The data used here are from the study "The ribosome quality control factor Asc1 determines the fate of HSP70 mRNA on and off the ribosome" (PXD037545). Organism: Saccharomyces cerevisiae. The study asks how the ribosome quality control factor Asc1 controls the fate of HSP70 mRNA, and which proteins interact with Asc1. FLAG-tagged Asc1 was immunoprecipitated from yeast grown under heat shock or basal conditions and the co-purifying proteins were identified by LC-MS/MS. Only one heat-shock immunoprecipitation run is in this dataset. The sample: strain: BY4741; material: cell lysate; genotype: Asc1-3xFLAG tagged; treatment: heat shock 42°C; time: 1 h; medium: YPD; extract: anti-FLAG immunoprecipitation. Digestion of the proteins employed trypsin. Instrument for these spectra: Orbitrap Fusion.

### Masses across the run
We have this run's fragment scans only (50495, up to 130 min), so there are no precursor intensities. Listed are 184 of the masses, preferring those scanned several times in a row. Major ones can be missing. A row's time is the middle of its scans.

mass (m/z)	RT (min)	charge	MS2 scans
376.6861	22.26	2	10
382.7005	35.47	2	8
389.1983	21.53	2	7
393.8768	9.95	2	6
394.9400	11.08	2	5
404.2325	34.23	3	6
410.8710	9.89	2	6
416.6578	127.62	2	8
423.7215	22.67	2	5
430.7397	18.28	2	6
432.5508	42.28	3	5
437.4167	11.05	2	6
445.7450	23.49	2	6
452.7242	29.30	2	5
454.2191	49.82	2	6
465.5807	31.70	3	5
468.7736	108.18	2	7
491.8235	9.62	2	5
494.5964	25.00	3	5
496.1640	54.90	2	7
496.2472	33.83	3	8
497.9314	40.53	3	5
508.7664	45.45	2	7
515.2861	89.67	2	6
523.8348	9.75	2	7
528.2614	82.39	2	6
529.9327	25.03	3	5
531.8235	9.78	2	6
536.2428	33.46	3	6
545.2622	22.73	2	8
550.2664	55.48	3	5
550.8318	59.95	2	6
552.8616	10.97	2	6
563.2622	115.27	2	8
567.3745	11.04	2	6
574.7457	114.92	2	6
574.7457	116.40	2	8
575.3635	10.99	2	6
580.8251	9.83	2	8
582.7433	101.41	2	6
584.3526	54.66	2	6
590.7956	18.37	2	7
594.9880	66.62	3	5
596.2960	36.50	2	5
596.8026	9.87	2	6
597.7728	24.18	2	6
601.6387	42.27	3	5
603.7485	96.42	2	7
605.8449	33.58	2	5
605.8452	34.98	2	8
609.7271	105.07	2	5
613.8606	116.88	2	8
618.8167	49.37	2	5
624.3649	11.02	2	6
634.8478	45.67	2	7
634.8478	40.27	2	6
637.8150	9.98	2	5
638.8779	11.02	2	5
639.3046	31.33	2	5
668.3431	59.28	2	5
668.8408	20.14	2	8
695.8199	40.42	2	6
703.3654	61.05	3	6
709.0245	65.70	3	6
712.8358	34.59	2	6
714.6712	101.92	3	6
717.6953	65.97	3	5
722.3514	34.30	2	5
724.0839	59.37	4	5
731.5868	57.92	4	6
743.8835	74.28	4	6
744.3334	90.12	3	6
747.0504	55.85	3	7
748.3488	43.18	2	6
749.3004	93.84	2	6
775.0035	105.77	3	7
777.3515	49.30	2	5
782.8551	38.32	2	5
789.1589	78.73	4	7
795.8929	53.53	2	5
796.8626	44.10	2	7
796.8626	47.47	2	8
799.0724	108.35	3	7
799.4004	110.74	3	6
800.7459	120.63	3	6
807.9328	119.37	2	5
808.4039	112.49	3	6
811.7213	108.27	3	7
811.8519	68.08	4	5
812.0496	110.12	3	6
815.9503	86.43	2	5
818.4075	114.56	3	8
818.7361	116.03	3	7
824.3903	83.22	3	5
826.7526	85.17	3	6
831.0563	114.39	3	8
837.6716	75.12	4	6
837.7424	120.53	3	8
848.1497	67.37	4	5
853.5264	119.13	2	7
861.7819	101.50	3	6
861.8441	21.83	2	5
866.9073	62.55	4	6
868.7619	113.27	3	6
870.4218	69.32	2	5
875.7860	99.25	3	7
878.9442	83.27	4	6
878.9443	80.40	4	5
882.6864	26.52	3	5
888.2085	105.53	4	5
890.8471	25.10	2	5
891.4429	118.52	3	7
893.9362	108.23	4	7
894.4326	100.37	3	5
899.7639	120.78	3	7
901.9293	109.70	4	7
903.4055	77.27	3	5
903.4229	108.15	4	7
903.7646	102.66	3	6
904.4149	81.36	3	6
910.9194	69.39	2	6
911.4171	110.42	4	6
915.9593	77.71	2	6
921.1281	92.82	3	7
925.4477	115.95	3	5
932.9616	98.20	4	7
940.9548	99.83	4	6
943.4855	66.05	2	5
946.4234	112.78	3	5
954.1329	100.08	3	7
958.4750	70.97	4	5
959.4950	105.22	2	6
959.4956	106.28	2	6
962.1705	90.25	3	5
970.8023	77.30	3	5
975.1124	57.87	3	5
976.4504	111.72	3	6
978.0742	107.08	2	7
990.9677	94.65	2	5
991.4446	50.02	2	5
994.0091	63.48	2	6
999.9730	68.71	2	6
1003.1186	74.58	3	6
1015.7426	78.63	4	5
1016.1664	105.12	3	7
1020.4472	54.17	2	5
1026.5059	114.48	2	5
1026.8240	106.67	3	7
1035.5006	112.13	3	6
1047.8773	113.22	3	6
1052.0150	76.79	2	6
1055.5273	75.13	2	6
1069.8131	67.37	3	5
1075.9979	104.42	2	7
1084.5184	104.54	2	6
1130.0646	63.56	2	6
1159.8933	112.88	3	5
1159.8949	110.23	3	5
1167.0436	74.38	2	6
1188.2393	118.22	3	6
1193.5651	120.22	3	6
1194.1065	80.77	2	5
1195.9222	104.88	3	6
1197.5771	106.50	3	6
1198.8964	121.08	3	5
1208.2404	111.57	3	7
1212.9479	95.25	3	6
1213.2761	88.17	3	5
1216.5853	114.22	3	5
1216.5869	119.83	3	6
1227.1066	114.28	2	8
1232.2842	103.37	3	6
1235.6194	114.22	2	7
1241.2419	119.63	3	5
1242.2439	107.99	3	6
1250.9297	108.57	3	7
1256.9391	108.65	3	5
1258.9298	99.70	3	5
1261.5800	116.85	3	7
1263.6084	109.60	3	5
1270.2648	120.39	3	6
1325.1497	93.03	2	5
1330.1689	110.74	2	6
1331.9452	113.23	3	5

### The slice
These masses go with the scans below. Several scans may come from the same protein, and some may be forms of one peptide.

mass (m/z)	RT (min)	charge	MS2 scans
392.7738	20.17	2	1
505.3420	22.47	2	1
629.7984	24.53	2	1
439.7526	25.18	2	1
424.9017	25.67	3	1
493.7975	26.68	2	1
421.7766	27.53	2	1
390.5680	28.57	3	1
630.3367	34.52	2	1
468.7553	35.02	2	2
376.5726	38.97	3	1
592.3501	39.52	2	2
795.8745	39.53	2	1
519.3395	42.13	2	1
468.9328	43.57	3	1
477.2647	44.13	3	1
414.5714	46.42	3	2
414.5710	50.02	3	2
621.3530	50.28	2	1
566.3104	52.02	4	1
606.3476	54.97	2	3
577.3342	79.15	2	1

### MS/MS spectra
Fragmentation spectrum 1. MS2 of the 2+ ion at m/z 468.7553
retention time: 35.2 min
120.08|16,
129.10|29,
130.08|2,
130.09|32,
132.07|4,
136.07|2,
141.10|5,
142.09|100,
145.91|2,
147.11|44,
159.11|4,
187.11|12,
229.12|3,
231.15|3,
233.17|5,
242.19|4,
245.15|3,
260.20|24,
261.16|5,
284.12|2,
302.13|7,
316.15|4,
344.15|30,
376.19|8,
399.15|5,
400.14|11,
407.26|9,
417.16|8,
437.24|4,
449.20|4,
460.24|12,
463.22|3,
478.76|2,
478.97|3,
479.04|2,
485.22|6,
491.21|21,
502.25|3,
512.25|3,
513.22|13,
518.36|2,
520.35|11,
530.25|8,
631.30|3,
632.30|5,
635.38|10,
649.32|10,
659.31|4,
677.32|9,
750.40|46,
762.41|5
Peak annotations: y1 +K 147.11; y2 +I 260.20; y3 +F 407.26; y4 +L 520.35; y5 +D 635.38; y6 +D 750.40; b2 +K(+58.01)D 302.13; b3 +D 417.16; b4 +L 530.25; b5 +F 677.32; y1-H2O 129.10; y1-NH3 130.09; y2-H2O 242.19; b2-H2O 284.12; b3-H2O 399.15; b3-NH3 400.14; b4-NH3 513.22; b5-H2O 659.31; a1 159.11; a4 502.25; a5 649.32; prec-NH3++ 460.24; internal-DL 229.12; internal-LF-CO 233.17; internal-LF 261.16; internal-DDL 344.15; internal-DLF 376.19; internal-DDLF 491.21; F immonium 120.08
Assignment: K(+58.01)DDLFIK (0.75)

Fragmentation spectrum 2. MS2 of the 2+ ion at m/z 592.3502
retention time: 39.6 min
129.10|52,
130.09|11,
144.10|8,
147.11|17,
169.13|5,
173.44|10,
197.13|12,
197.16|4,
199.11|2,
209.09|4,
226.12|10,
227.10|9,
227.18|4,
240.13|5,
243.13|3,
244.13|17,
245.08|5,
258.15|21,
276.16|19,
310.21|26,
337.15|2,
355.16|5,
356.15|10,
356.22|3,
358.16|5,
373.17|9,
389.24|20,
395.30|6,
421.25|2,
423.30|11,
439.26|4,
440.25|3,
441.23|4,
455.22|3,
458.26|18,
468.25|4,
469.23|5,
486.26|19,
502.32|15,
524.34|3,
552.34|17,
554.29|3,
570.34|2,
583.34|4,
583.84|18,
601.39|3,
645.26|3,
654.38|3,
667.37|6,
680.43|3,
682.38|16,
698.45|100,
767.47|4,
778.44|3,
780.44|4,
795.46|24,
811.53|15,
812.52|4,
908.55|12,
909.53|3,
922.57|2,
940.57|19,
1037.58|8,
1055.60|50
Peak annotations: y1 +K 147.11; y2 +E 276.16; y3 +L 389.24; y4 +L 502.32; y5 +V 601.39; y6 +P 698.45; y7 +I 811.53; y8 +E 940.57; y9 +D 1055.60; b2 +KD 244.13; b3 +E 373.17; b4 +I 486.26; b6 +PV 682.38; b7 +L 795.46; b8 +L 908.55; b9 +E 1037.58; y1-H2O 129.10; y1-NH3 130.09; y2-H2O 258.15; y6-H2O 680.43; y8-H2O 922.57; b2-H2O 226.12; b2-NH3 227.10; b3-H2O 355.16; b3-NH3 356.15; b4-H2O 468.25; b4-NH3 469.23; b7-NH3 778.44; a4 458.26; a6 654.38; a7 767.47; prec-H2O++ 583.34; prec-NH3++ 583.84; internal-PV-CO 169.13; internal-PV 197.13; internal-LL 227.18; internal-EI 243.13; internal-DE 245.08; internal-IPV 310.21; internal-LLE 356.22; internal-DEI 358.16; internal-IPVL 423.30; internal-EIPV 439.26; internal-DEIP 455.22; internal-PVLLE 552.34
Assignment: KDEIPVLLEK (0.99)

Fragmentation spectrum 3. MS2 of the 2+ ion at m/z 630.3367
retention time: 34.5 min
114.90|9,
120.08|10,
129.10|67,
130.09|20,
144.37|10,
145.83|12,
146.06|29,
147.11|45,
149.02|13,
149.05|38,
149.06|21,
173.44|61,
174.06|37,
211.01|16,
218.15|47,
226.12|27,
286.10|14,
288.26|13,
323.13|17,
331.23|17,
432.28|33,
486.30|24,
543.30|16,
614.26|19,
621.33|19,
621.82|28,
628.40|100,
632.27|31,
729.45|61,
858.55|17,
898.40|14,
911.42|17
Peak annotations: y1 +K 147.11; y2 +A 218.15; y3 +L 331.23; y4 +T 432.28; y6 +PV 628.40; y7 +T 729.45; y9++ +NK 486.30; b1 +(+42.01)-M 174.06; b5 632.27; y1-H2O 129.10; y1-NH3 130.09; b5-H2O 614.26; b8-H2O 911.42; a1 146.06; prec-H2O++ 621.33; prec-NH3++ 621.82
Assignment: (+42.01)-MDNKTPVTLAK (0.99)

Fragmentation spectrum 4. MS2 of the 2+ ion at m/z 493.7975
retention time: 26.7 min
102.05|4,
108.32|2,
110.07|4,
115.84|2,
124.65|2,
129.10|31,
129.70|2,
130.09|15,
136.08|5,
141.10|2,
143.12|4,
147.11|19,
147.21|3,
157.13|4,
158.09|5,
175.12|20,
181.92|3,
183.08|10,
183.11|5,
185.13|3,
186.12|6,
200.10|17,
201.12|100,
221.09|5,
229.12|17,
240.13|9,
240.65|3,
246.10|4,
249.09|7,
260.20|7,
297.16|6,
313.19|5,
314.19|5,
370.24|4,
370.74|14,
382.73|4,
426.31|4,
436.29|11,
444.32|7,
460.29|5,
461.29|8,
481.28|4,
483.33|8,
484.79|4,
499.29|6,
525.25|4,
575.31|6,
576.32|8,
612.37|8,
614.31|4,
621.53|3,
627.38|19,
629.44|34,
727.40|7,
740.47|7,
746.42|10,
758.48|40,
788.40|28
Peak annotations: y1 +K 147.11; y2 +L 260.20; y4 +AL 444.32; y6 +GK 629.44; y7 +E 758.48; y8++ +L 436.29; b2 +DL 229.12; b6 614.31; b7 +L 727.40; y1-H2O 129.10; y1-NH3 130.09; y4-H2O 426.31; y7-H2O 740.47; y7-H2O++ 370.74; a2 201.12; prec-H2O++ 484.79; internal-AL-CO 157.13; internal-AL 185.13; internal-GK 186.12; internal-GKAL 370.24; E immonium 102.05
Assignment: DLEGKALLK (0.99)

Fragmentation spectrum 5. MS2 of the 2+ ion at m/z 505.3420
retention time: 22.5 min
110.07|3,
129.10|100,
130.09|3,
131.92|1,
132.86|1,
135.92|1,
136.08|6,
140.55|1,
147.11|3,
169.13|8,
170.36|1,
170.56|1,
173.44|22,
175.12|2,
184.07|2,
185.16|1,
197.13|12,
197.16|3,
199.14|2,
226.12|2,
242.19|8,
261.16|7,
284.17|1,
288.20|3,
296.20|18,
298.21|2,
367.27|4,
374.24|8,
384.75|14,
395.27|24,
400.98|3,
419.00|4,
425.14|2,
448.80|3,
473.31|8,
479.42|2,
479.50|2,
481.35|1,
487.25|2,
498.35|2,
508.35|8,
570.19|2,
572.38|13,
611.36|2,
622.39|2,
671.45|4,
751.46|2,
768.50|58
Peak annotations: y1 +K 147.11; y2 +N 261.16; y3 +I 374.24; y4 +V 473.31; y5 +V 572.38; y6 +V 671.45; y7 +P 768.50; y7++ 384.75; y8++ +K 448.80; b2 +IK 242.19; y1-H2O 129.10; y1-NH3 130.09; internal-PVV 296.20; internal-PVVV 395.27; internal-PVVVI 508.35; internal-PVVVIN 622.39
Assignment: IKPVVVINK (0.99)

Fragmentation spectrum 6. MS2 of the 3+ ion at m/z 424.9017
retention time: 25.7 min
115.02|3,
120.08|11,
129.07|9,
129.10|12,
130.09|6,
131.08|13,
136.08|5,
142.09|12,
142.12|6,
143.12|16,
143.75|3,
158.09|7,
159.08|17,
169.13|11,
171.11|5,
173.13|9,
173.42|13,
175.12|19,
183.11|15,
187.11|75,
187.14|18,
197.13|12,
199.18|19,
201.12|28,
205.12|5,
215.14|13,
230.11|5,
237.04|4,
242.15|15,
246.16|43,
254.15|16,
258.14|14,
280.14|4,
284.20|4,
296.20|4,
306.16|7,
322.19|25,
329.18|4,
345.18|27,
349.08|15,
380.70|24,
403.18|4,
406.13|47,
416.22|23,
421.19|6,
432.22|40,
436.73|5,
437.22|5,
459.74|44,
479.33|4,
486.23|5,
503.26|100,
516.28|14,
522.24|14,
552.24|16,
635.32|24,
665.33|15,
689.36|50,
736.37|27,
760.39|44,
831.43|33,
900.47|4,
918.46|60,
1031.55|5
Peak annotations: y1 +R 175.12; y2 +A 246.16; y4 +GE 432.22; y5 +A 503.26; y6 +K(+58.01) 689.36; y6++ 345.18; y7 +A 760.39; y7++ 380.70; y8 +A 831.43; y8++ 416.22; y9 +S 918.46; y9++ 459.74; y10 +I 1031.55; y10++ 516.28; b2 +AG 129.07; b3 +I 242.15; y1-NH3 158.09; y5-NH3 486.23; internal-SA-CO 131.08; internal-GI-CO 143.12; internal-SA 159.08; internal-GI 171.11; internal-IS-CO 173.13; internal-IS-H2O 183.11; internal-IS 201.12; internal-SAA 230.11; internal-AK(+58.01) 258.14; internal-GII 284.20; internal-AAK(+58.01) 329.18
Assignment: AGIISAAK(+58.01)AGEAR (0.75)

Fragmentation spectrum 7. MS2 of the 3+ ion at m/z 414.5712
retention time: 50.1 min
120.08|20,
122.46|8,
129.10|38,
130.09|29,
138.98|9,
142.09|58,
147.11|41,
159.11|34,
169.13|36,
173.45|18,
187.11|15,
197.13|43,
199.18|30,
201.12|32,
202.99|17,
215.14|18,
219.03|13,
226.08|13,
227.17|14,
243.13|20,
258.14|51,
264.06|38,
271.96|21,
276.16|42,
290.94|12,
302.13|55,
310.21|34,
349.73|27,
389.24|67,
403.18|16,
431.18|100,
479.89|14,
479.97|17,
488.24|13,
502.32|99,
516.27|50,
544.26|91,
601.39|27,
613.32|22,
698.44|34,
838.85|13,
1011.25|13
Relative to scan 2, the neutral mass is about 58.01 Da heavier. Recurring here: that scan's y1, y2, y3, y4, y5 and y6. Moved by the same mass: scan 2's b2 to 302.13, b3 to 431.18, b4 to 544.26.
Peak annotations: y1 +K 147.11; y2 +E 276.16; y3 +L 389.24; y4 +L 502.32; y5 +V 601.39; y6 +P 698.44; y6++ 349.73; b2 +K(+58.01)D 302.13; b3 +E 431.18; b4 +I 544.26; y1-H2O 129.10; y1-NH3 130.09; y2-H2O 258.14; a1 159.11; a3 403.18; a4 516.27; internal-PV-CO 169.13; internal-PV 197.13; internal-LL-CO 199.18; internal-EI-CO 215.14; internal-LL 227.17; internal-EI 243.13; internal-IPV 310.21
Assignment: K(+58.01)DEIPVLLEK (0.75)

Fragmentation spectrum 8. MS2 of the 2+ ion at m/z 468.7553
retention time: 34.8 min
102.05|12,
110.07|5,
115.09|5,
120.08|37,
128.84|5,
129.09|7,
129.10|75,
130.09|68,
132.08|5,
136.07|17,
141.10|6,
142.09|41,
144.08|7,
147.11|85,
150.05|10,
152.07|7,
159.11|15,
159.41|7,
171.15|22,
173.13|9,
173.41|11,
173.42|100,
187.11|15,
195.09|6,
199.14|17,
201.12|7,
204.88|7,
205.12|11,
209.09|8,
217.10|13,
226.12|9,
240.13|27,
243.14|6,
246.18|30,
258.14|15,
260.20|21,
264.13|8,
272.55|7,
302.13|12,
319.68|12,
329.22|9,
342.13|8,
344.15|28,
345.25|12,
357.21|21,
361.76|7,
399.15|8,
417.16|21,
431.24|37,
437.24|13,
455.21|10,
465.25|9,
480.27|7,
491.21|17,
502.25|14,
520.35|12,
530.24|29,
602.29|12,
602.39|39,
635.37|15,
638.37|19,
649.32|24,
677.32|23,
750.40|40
Peak annotations: y1 +K 147.11; y2 +I 260.20; y4 +LF 520.35; y5 +D 635.37; y6 +D 750.40; b2 +K(+58.01)D 302.13; b3 +D 417.16; b4 +L 530.24; b5 +F 677.32; y1-H2O 129.10; y1-NH3 130.09; b3-H2O 399.15; a1 159.11; a4 502.25; a5 649.32; internal-DDL 344.15; internal-DDLF 491.21; F immonium 120.08
Assignment: K(+58.01)DDLFIK (0.75)

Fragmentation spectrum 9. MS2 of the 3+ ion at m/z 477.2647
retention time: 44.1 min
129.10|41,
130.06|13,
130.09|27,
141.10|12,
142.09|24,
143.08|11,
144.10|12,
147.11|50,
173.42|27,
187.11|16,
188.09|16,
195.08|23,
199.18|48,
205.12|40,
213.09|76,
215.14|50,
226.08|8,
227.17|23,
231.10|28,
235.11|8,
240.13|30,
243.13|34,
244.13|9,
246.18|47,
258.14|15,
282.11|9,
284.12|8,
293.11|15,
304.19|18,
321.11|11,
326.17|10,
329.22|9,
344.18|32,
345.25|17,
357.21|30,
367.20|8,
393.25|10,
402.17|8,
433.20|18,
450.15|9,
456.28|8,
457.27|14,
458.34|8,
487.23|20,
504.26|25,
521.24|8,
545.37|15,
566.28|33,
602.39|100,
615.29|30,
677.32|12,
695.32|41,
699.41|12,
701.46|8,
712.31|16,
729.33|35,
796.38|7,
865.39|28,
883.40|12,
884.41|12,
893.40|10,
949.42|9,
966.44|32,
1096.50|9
Peak annotations: y1 +K 147.11; y2 +V 246.18; y3 +V 345.25; y4 +L 458.34; y5 +S 545.37; y6 +G 602.39; y7 +V 701.46; b3 +K(+58.01)NW 487.23; b4 +Q 615.29; b5 +N 729.33; y1-H2O 129.10; y1-NH3 130.09; b2-NH3 284.12; b5-NH3 712.31; internal-GSL-H2O 240.13; internal-GSL 258.14; internal-VGSL 357.21
Assignment: K(+58.01)NWQNVGSLVVK (0.75)

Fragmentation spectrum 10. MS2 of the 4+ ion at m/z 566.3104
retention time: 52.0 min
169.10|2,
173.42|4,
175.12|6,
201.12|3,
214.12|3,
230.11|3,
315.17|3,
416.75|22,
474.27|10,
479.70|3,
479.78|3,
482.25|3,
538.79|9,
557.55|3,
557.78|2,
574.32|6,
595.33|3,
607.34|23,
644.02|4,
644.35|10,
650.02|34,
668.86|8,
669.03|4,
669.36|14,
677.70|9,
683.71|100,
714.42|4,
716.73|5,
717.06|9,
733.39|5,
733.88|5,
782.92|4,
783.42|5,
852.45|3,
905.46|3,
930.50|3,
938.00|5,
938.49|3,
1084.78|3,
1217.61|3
Peak annotations: y1 +R 175.12; y7++ 416.75; y8++ +D 474.27; y9++ +E 538.79; y10++ +L 595.33; y11++ +F 668.86; y12++ +E 733.39; y13++ +V 782.92; y14+++ +R 574.32; y15+++ +V 607.34; y16+++ +Q 650.02; y17+++ +T 683.71; y18+++ +V 716.73; b3 +GGV 214.12; b4 +T 315.17; b17++ 938.49; y6-NH3 714.42; y8-NH3 930.50; y14-NH3++ 852.45; internal-VT 201.12; internal-TQ 230.11; y18+++ iso1 717.06; y13++ iso1 783.42
Assignment: GGVTQVRVEFLEDTSRTIVR (0.99)

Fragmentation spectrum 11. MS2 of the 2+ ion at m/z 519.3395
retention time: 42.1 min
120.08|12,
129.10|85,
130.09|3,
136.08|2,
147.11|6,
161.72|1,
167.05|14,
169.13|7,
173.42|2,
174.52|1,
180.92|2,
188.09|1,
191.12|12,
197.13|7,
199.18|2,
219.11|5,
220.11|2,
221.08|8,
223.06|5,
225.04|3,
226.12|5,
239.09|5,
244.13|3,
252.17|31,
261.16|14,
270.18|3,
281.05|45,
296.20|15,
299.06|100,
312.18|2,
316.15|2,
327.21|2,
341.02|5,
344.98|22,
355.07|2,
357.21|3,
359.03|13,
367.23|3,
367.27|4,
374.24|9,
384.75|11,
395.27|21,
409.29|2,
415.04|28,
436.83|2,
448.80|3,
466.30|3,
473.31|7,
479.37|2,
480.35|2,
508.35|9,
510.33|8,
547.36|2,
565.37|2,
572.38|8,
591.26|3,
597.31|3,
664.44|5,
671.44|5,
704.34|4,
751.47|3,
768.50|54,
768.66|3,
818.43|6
Compared with scan 5, this peptide measures about 28.00 Da heavier. Shared peaks include scan 5's y2, y3, y4, y5, y6, y7, y7++ and y8++. Moved by the same mass: scan 5's b2 to 270.18.
Peak annotations: y1 +K 147.11; y2 +N 261.16; y3 +I 374.24; y4 +V 473.31; y5 +V 572.38; y6 +V 671.44; y7 +P 768.50; y7++ 384.75; y8++ +K 448.80; b2 +(+27.99)-IK 270.18; b4 +PV 466.30; b5 +V 565.37; b6 +V 664.44; y1-H2O 129.10; y1-NH3 130.09; y2-NH3 244.13; y3-NH3 357.21; y7-NH3 751.47; b2-H2O 252.17; b5-H2O 547.36; prec-H2O++ 510.33; internal-PVV 296.20; internal-PVVV 395.27; internal-PVVVI 508.35
Assignment: (+27.99)-IKPVVVINK (0.85)

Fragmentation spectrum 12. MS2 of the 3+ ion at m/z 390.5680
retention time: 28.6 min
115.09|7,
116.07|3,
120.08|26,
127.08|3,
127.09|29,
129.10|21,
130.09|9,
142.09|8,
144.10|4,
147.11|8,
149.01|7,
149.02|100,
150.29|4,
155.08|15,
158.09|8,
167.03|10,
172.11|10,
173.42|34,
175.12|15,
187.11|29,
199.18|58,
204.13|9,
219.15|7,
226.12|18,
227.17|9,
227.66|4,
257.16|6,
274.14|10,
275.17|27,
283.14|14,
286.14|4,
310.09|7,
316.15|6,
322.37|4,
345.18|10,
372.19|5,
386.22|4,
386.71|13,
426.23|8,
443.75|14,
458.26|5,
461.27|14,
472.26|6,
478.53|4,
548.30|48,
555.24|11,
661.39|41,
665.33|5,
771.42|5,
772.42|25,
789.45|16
Peak annotations: y1 +K 147.11; y2 +G 204.13; y3 +A 275.17; y4 +K(+58.01) 461.27; y5 +S 548.30; y6 +L 661.39; y7 +Q 789.45; y8++ +P 443.75; y9++ +G 472.26; b2 +LL 227.17; y1-H2O 129.10; y1-NH3 130.09; y2-NH3 187.11; y3-H2O 257.16; y7-NH3 772.42; y7-H2O++ 386.22; y7-NH3++ 386.71; a2 199.18; internal-GP-CO 127.09; internal-GP 155.08; internal-PQ 226.12; internal-SK(+58.01) 274.14; internal-GPQ 283.14; internal-SK(+58.01)A 345.18; internal-PQLS 426.23; internal-LSK(+58.01)A 458.26
Assignment: LLGPQLSK(+58.01)AGK (0.75)

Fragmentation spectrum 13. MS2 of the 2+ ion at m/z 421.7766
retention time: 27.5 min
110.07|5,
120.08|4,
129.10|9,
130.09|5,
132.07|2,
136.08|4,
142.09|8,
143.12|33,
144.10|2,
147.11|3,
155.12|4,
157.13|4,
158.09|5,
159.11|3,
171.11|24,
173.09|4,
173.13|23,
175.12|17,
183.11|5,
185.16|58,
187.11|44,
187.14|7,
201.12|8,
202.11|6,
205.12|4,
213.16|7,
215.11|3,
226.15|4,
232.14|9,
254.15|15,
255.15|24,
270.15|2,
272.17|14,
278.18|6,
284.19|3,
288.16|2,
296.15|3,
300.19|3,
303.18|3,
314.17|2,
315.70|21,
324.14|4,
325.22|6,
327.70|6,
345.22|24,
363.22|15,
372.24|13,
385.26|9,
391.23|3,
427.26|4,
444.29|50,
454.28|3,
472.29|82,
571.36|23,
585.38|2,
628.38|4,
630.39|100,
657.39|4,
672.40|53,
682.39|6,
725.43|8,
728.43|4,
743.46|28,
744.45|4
Peak annotations: y1 +R 175.12; y2 +G 232.14; y3 +L 345.22; y4 +V 444.29; y5 +K(+58.01) 630.39; y5++ 315.70; y6++ +I 372.24; b2 +VI 213.16; y1-NH3 158.09; y2-NH3 215.11; a2 185.16
Assignment: VIK(+58.01)VLGR (0.75)

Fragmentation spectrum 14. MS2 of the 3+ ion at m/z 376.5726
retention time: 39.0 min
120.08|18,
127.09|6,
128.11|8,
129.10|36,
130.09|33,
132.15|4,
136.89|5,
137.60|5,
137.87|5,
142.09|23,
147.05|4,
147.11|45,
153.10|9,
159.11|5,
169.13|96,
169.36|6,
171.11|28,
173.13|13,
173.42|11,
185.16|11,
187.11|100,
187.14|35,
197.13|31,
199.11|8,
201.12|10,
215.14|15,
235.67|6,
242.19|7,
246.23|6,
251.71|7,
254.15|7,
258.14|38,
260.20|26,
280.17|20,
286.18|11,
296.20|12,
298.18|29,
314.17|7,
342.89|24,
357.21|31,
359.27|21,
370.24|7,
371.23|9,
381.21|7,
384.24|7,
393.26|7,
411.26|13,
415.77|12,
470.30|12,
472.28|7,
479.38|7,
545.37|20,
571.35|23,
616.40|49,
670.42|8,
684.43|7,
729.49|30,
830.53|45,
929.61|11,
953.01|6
Peak annotations: y1 +K 147.11; y2 +I 260.20; y3 +V 359.27; y4 +K(+58.01) 545.37; y5 +A 616.40; y6 +L 729.49; y7 +T 830.53; y7++ 415.77; y8 +V 929.61; y9+++ +P 342.89; b2 +TP 199.11; b3 +V 298.18; y1-H2O 129.10; y1-NH3 130.09; y2-H2O 242.19; b3-H2O 280.17; b4-H2O 381.21; a2 171.11; internal-TLA 286.18; internal-AK(+58.01)V 357.21; internal-LAK(+58.01) 371.23; internal-PVTL 411.26; internal-LAK(+58.01)V 470.30; internal-TLAK(+58.01) 472.28
Assignment: TPVTLAK(+58.01)VIK (0.75)

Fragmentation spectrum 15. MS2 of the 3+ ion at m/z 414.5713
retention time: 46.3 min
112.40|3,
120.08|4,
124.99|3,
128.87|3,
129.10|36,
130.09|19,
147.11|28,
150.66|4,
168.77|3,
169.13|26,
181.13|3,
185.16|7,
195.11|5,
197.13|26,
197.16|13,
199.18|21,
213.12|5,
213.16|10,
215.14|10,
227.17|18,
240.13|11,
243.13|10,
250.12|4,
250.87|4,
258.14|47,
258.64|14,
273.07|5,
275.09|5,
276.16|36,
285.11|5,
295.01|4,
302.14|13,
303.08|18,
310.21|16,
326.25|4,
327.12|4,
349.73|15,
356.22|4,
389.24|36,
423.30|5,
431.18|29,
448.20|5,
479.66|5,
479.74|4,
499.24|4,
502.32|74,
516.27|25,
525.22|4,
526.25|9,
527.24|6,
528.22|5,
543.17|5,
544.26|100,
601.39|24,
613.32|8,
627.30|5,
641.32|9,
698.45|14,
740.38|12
Against scan 2, the neutral mass is about 58.01 Da heavier. The peaks in common include that scan's y1, y2, y3, y4, y5 and y6. Shifted by that mass: scan 2's b2 to 302.14, b3 to 431.18, b4 to 544.26, b6 to 740.38.
Peak annotations: y1 +K 147.11; y2 +E 276.16; y3 +L 389.24; y4 +L 502.32; y5 +V 601.39; y6 +P 698.45; y6++ 349.73; b2 +K(+58.01)D 302.14; b3 +E 431.18; b4 +I 544.26; b5 +P 641.32; b6 +V 740.38; y1-H2O 129.10; y1-NH3 130.09; y2-H2O 258.14; b2-NH3 285.11; b4-H2O 526.25; b4-NH3 527.24; a4 516.27; a5 613.32; internal-PV-CO 169.13; internal-VL-CO 185.16; internal-PV 197.13; internal-LL-CO 199.18; internal-VL 213.16; internal-EI-CO 215.14; internal-LL 227.17; internal-EI 243.13; internal-IPV 310.21; internal-VLL 326.25; internal-LLE 356.22; internal-IPVL 423.30
Assignment: K(+58.01)DEIPVLLEK (0.65)

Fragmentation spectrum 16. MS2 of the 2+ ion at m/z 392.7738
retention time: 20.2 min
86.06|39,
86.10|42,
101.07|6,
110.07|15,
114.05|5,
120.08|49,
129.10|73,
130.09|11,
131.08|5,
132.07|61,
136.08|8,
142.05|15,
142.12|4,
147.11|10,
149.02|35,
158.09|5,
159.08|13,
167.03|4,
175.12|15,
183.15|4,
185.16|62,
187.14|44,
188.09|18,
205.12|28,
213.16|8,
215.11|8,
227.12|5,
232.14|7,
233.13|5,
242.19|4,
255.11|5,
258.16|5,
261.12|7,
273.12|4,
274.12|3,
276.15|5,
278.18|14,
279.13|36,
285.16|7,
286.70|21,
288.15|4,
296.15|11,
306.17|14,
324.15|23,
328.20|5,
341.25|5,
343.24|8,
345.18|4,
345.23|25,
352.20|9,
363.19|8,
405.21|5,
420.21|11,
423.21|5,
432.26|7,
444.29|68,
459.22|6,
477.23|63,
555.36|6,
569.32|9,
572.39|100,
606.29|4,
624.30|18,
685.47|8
Peak annotations: y1 +R 175.12; y2 +G 232.14; y3 +L 345.23; y4 +V 444.29; y5 +K 572.39; y5++ 286.70; y6 +I 685.47; y6++ 343.24; b2 +VI 213.16; b3 +K 341.25; y1-NH3 158.09; y2-NH3 215.11; y3-NH3 328.20; y5-NH3 555.36; y5-NH3++ 278.18; a2 185.16; L/I immonium 86.10
Assignment: VIKVLGR (0.99)

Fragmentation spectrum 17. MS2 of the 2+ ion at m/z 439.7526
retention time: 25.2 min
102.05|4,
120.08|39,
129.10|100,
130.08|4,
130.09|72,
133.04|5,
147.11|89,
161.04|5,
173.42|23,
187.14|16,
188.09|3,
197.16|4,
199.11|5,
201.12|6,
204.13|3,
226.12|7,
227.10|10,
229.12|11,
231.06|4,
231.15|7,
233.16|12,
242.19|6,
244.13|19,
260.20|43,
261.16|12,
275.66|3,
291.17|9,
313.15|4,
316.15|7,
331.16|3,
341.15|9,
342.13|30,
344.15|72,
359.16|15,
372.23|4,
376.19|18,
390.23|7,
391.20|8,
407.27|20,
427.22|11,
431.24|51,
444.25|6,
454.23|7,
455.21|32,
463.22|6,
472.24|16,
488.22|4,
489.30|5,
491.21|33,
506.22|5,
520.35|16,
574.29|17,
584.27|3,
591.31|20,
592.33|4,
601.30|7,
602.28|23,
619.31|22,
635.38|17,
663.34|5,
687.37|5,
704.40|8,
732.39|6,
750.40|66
Peak annotations: y1 +K 147.11; y2 +I 260.20; y3 +F 407.27; y4 +L 520.35; y5 +D 635.38; y6 +D 750.40; b2 +KD 244.13; b3 +D 359.16; b4 +L 472.24; b5 +F 619.31; b6 +I 732.39; y1-H2O 129.10; y1-NH3 130.09; y2-H2O 242.19; b2-H2O 226.12; b2-NH3 227.10; b3-H2O 341.15; b3-NH3 342.13; b4-H2O 454.23; b4-NH3 455.21; b5-H2O 601.30; b5-NH3 602.28; a3 331.16; a4 444.25; a5 591.31; a6 704.40; prec-NH3++ 431.24; internal-DL-CO 201.12; internal-DL 229.12; internal-DD 231.06; internal-LF-CO 233.16; internal-LF 261.16; internal-DDL 344.15; internal-DLF 376.19; internal-DDLF 491.21; F immonium 120.08
Assignment: KDDLFIK (0.99)

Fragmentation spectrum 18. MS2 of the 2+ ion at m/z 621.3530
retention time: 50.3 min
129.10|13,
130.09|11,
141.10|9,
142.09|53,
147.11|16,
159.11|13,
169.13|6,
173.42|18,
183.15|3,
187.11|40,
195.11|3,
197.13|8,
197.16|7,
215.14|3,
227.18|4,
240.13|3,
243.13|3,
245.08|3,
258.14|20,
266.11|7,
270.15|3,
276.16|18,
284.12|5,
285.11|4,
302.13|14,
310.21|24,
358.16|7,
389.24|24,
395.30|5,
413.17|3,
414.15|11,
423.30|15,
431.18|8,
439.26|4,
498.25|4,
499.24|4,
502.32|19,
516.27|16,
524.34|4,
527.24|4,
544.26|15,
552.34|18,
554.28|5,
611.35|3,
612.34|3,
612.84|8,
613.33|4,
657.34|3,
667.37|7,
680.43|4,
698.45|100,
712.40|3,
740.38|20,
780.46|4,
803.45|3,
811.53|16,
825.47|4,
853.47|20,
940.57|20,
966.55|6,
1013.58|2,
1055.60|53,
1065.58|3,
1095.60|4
Compared with scan 2, this peptide measures about 58.01 Da heavier. The peaks in common include scan 2's y1, y2, y3, y4, y6, y7, y8 and y9. Moved by the same mass: that scan's b2 to 302.13, b3 to 431.18, b4 to 544.26, b6 to 740.38, b7 to 853.47.
Peak annotations: y1 +K 147.11; y2 +E 276.16; y3 +L 389.24; y4 +L 502.32; y6 +PV 698.45; y7 +I 811.53; y8 +E 940.57; y9 +D 1055.60; b2 +K(+58.01)D 302.13; b3 +E 431.18; b4 +I 544.26; b6 +PV 740.38; b7 +L 853.47; b8 +L 966.55; b9 +E 1095.60; y1-H2O 129.10; y1-NH3 130.09; y2-H2O 258.14; y6-H2O 680.43; b2-H2O 284.12; b2-NH3 285.11; b3-H2O 413.17; b3-NH3 414.15; b4-NH3 527.24; a1 159.11; a4 516.27; a7 825.47; prec-NH3++ 612.84; internal-PV-CO 169.13; internal-PV 197.13; internal-EI-CO 215.14; internal-LL 227.18; internal-EI 243.13; internal-DE 245.08; internal-IPV 310.21; internal-DEI 358.16; internal-IPVL 423.30; internal-EIPV 439.26; internal-PVLLE 552.34
Assignment: K(+58.01)DEIPVLLEK (0.75)

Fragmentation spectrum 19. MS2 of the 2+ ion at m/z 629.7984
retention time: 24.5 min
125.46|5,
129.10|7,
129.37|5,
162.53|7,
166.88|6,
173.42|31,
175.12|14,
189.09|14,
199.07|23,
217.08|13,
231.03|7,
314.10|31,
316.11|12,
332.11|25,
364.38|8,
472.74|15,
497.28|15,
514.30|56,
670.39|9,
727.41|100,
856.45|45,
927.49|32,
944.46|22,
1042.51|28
Peak annotations: y1 +R 175.12; y4 +PLE 514.30; y5 +K(+27.99) 670.39; y6 +G 727.41; y7 +E 856.45; y8 +A 927.49; y9 +D 1042.51; b2 +DT 217.08; b3 +D 332.11; b2-H2O 199.07; b3-H2O 314.10; a2 189.09; internal-DAE 316.11
Assignment: DTDAEGK(+27.99)PLER (0.90)

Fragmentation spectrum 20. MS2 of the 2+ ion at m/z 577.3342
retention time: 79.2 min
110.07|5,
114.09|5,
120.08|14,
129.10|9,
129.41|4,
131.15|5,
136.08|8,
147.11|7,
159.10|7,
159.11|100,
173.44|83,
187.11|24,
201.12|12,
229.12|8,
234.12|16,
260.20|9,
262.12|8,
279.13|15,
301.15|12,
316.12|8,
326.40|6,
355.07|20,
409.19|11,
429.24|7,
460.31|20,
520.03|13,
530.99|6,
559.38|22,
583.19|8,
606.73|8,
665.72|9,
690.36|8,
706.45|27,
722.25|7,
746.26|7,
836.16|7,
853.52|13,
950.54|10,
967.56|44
Peak annotations: y1 +K 147.11; y2 +L 260.20; y4 +SL 460.31; y5 +V 559.38; y6 +F 706.45; y7 +F 853.52; y8 +N 967.56; b2 +SV 187.11; b3 +N 301.15; y1-H2O 129.10; y8-NH3 950.54; a2 159.11; internal-SL 201.12; internal-NF-CO 234.12; internal-NF 262.12; internal-NFF 409.19; F immonium 120.08
Assignment: SVNFFVSLLK (0.99)

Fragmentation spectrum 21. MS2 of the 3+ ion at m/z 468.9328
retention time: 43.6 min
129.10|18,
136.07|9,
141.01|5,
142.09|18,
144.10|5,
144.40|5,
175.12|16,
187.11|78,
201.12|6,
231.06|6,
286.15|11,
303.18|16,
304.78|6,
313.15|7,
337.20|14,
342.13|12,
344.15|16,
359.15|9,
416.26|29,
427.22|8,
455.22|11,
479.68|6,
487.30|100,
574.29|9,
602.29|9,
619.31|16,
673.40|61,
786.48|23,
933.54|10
Relative to scan 17, the neutral mass is about 526.29 Da heavier. Shared peaks include scan 17's b3 and b5. Moved by the same mass: that scan's y1 to 673.40 (y5 here), y2 to 786.48 (y6 here), y3 to 933.54 (y7 here).
Peak annotations: y1 +R 175.12; y2 +Q 303.18; y3 +I 416.26; y4 +A 487.30; y5 +K(+58.01) 673.40; y5++ 337.20; y6 +I 786.48; y7 +F 933.54; b3 +KDD 359.15; b5 +LF 619.31; y2-NH3 286.15; b3-NH3 342.13; b4-NH3 455.22; b5-NH3 602.29; internal-DD 231.06; internal-DDL 344.15
Assignment: KDDLFIK(+58.01)AIQR (0.75)

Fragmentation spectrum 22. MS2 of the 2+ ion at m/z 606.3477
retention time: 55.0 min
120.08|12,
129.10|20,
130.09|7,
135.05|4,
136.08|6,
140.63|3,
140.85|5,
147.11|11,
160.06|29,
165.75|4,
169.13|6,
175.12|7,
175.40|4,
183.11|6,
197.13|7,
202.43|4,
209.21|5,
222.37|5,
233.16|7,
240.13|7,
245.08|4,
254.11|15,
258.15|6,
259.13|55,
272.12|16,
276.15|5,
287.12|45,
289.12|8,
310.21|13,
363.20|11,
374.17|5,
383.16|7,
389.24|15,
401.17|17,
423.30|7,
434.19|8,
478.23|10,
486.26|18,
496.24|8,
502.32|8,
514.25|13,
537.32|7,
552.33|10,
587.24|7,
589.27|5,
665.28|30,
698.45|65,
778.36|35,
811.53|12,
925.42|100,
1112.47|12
Peak annotations: y1 +K 147.11; y2 +E 276.15; y3 +L 389.24; y4 +L 502.32; y6 +PV 698.45; y7 +I 811.53; b2 +K(+27.99)D 272.12; b3 +E 401.17; b4 +I 514.25; y1-NH3 130.09; y2-H2O 258.15; y2-NH3 259.13; b2-H2O 254.11; b3-H2O 383.16; b4-H2O 496.24; a1 129.10; a4 486.26; internal-IPV 310.21; internal-IPVL 423.30; internal-PVLLE 552.33
Assignment: K(+27.99)DEIPVLLEK (0.45) / (+27.99)-KDEIPVLLEK (0.40)

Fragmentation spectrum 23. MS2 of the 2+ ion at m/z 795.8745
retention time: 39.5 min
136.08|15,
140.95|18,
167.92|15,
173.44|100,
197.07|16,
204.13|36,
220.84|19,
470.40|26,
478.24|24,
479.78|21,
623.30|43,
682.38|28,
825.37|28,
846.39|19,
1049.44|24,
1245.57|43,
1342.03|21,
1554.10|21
Peak annotations: y2 +GK 204.13; y7 825.37; y9 +SH 1049.44; y11 +PV 1245.57; y11++ 623.30; Y immonium 136.08
Assignment: FPTPVSHN(+0.98)DDLYGK (0.65)

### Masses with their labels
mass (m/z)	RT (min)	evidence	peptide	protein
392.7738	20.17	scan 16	VIKVLGR	RPS28A (or a close relative)
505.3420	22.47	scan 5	IKPVVVINK	EFT1
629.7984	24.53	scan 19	DTDAEGK(+27.99)PLER	EFT1
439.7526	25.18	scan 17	KDDLFIK	EFT1
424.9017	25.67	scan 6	AGIISAAK(+58.01)AGEAR (uncertain)	EFT1, if the peptide is right
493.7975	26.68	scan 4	DLEGKALLK	EFT1
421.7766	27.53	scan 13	VIK(+58.01)VLGR (uncertain)	RPS28A (or a close relative), if the peptide is right
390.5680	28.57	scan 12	LLGPQLSK(+58.01)AGK (uncertain)	RPL1A, if the peptide is right
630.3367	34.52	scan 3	(+42.01)-MDNKTPVTLAK	RPS28A
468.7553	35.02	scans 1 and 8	K(+58.01)DDLFIK (uncertain)	EFT1, if the peptide is right
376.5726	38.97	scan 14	TPVTLAK(+58.01)VIK (uncertain)	RPS28A (or a close relative), if the peptide is right
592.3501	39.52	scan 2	KDEIPVLLEK	EFT1
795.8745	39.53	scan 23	FPTPVSHN(+0.98)DDLYGK (uncertain)	RPL1A, if the peptide is right
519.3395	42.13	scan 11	(+27.99)-IKPVVVINK	EFT1
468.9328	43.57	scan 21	KDDLFIK(+58.01)AIQR (uncertain)	EFT1, if the peptide is right
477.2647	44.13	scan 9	K(+58.01)NWQNVGSLVVK (uncertain)	RPL1A, if the peptide is right
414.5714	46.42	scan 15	K(+58.01)DEIPVLLEK (uncertain)	EFT1, if the peptide is right
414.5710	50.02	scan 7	K(+58.01)DEIPVLLEK (uncertain)	EFT1, if the peptide is right
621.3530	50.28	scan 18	K(+58.01)DEIPVLLEK (uncertain)	EFT1, if the peptide is right
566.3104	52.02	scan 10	GGVTQVRVEFLEDTSRTIVR	RPS28A (or a close relative)
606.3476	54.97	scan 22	K(+27.99)DEIPVLLEK (site uncertain)	EFT1
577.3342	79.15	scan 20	SVNFFVSLLK	RPL1A

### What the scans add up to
- Scans 2, 4, 5, 11, 17, 19 and 22: 5 peptides of Elongation factor 2 (EFT1, P32324). These scans cover residues 151-159, 261-271, 293-302, 313-321 and 423-429 of its 842 residues. Scans 1, 6, 7, 8, 15, 18 and 21 may belong here too.
- Scans 3, 10 and 16: 3 peptides of Small ribosomal subunit protein eS28A (RPS28A, Q3E7X9). These scans cover residues 1-18 and 23-42 of its 67 residues. 2 of the peptides could also come from a close relative. Scans 13 and 14 may belong here too.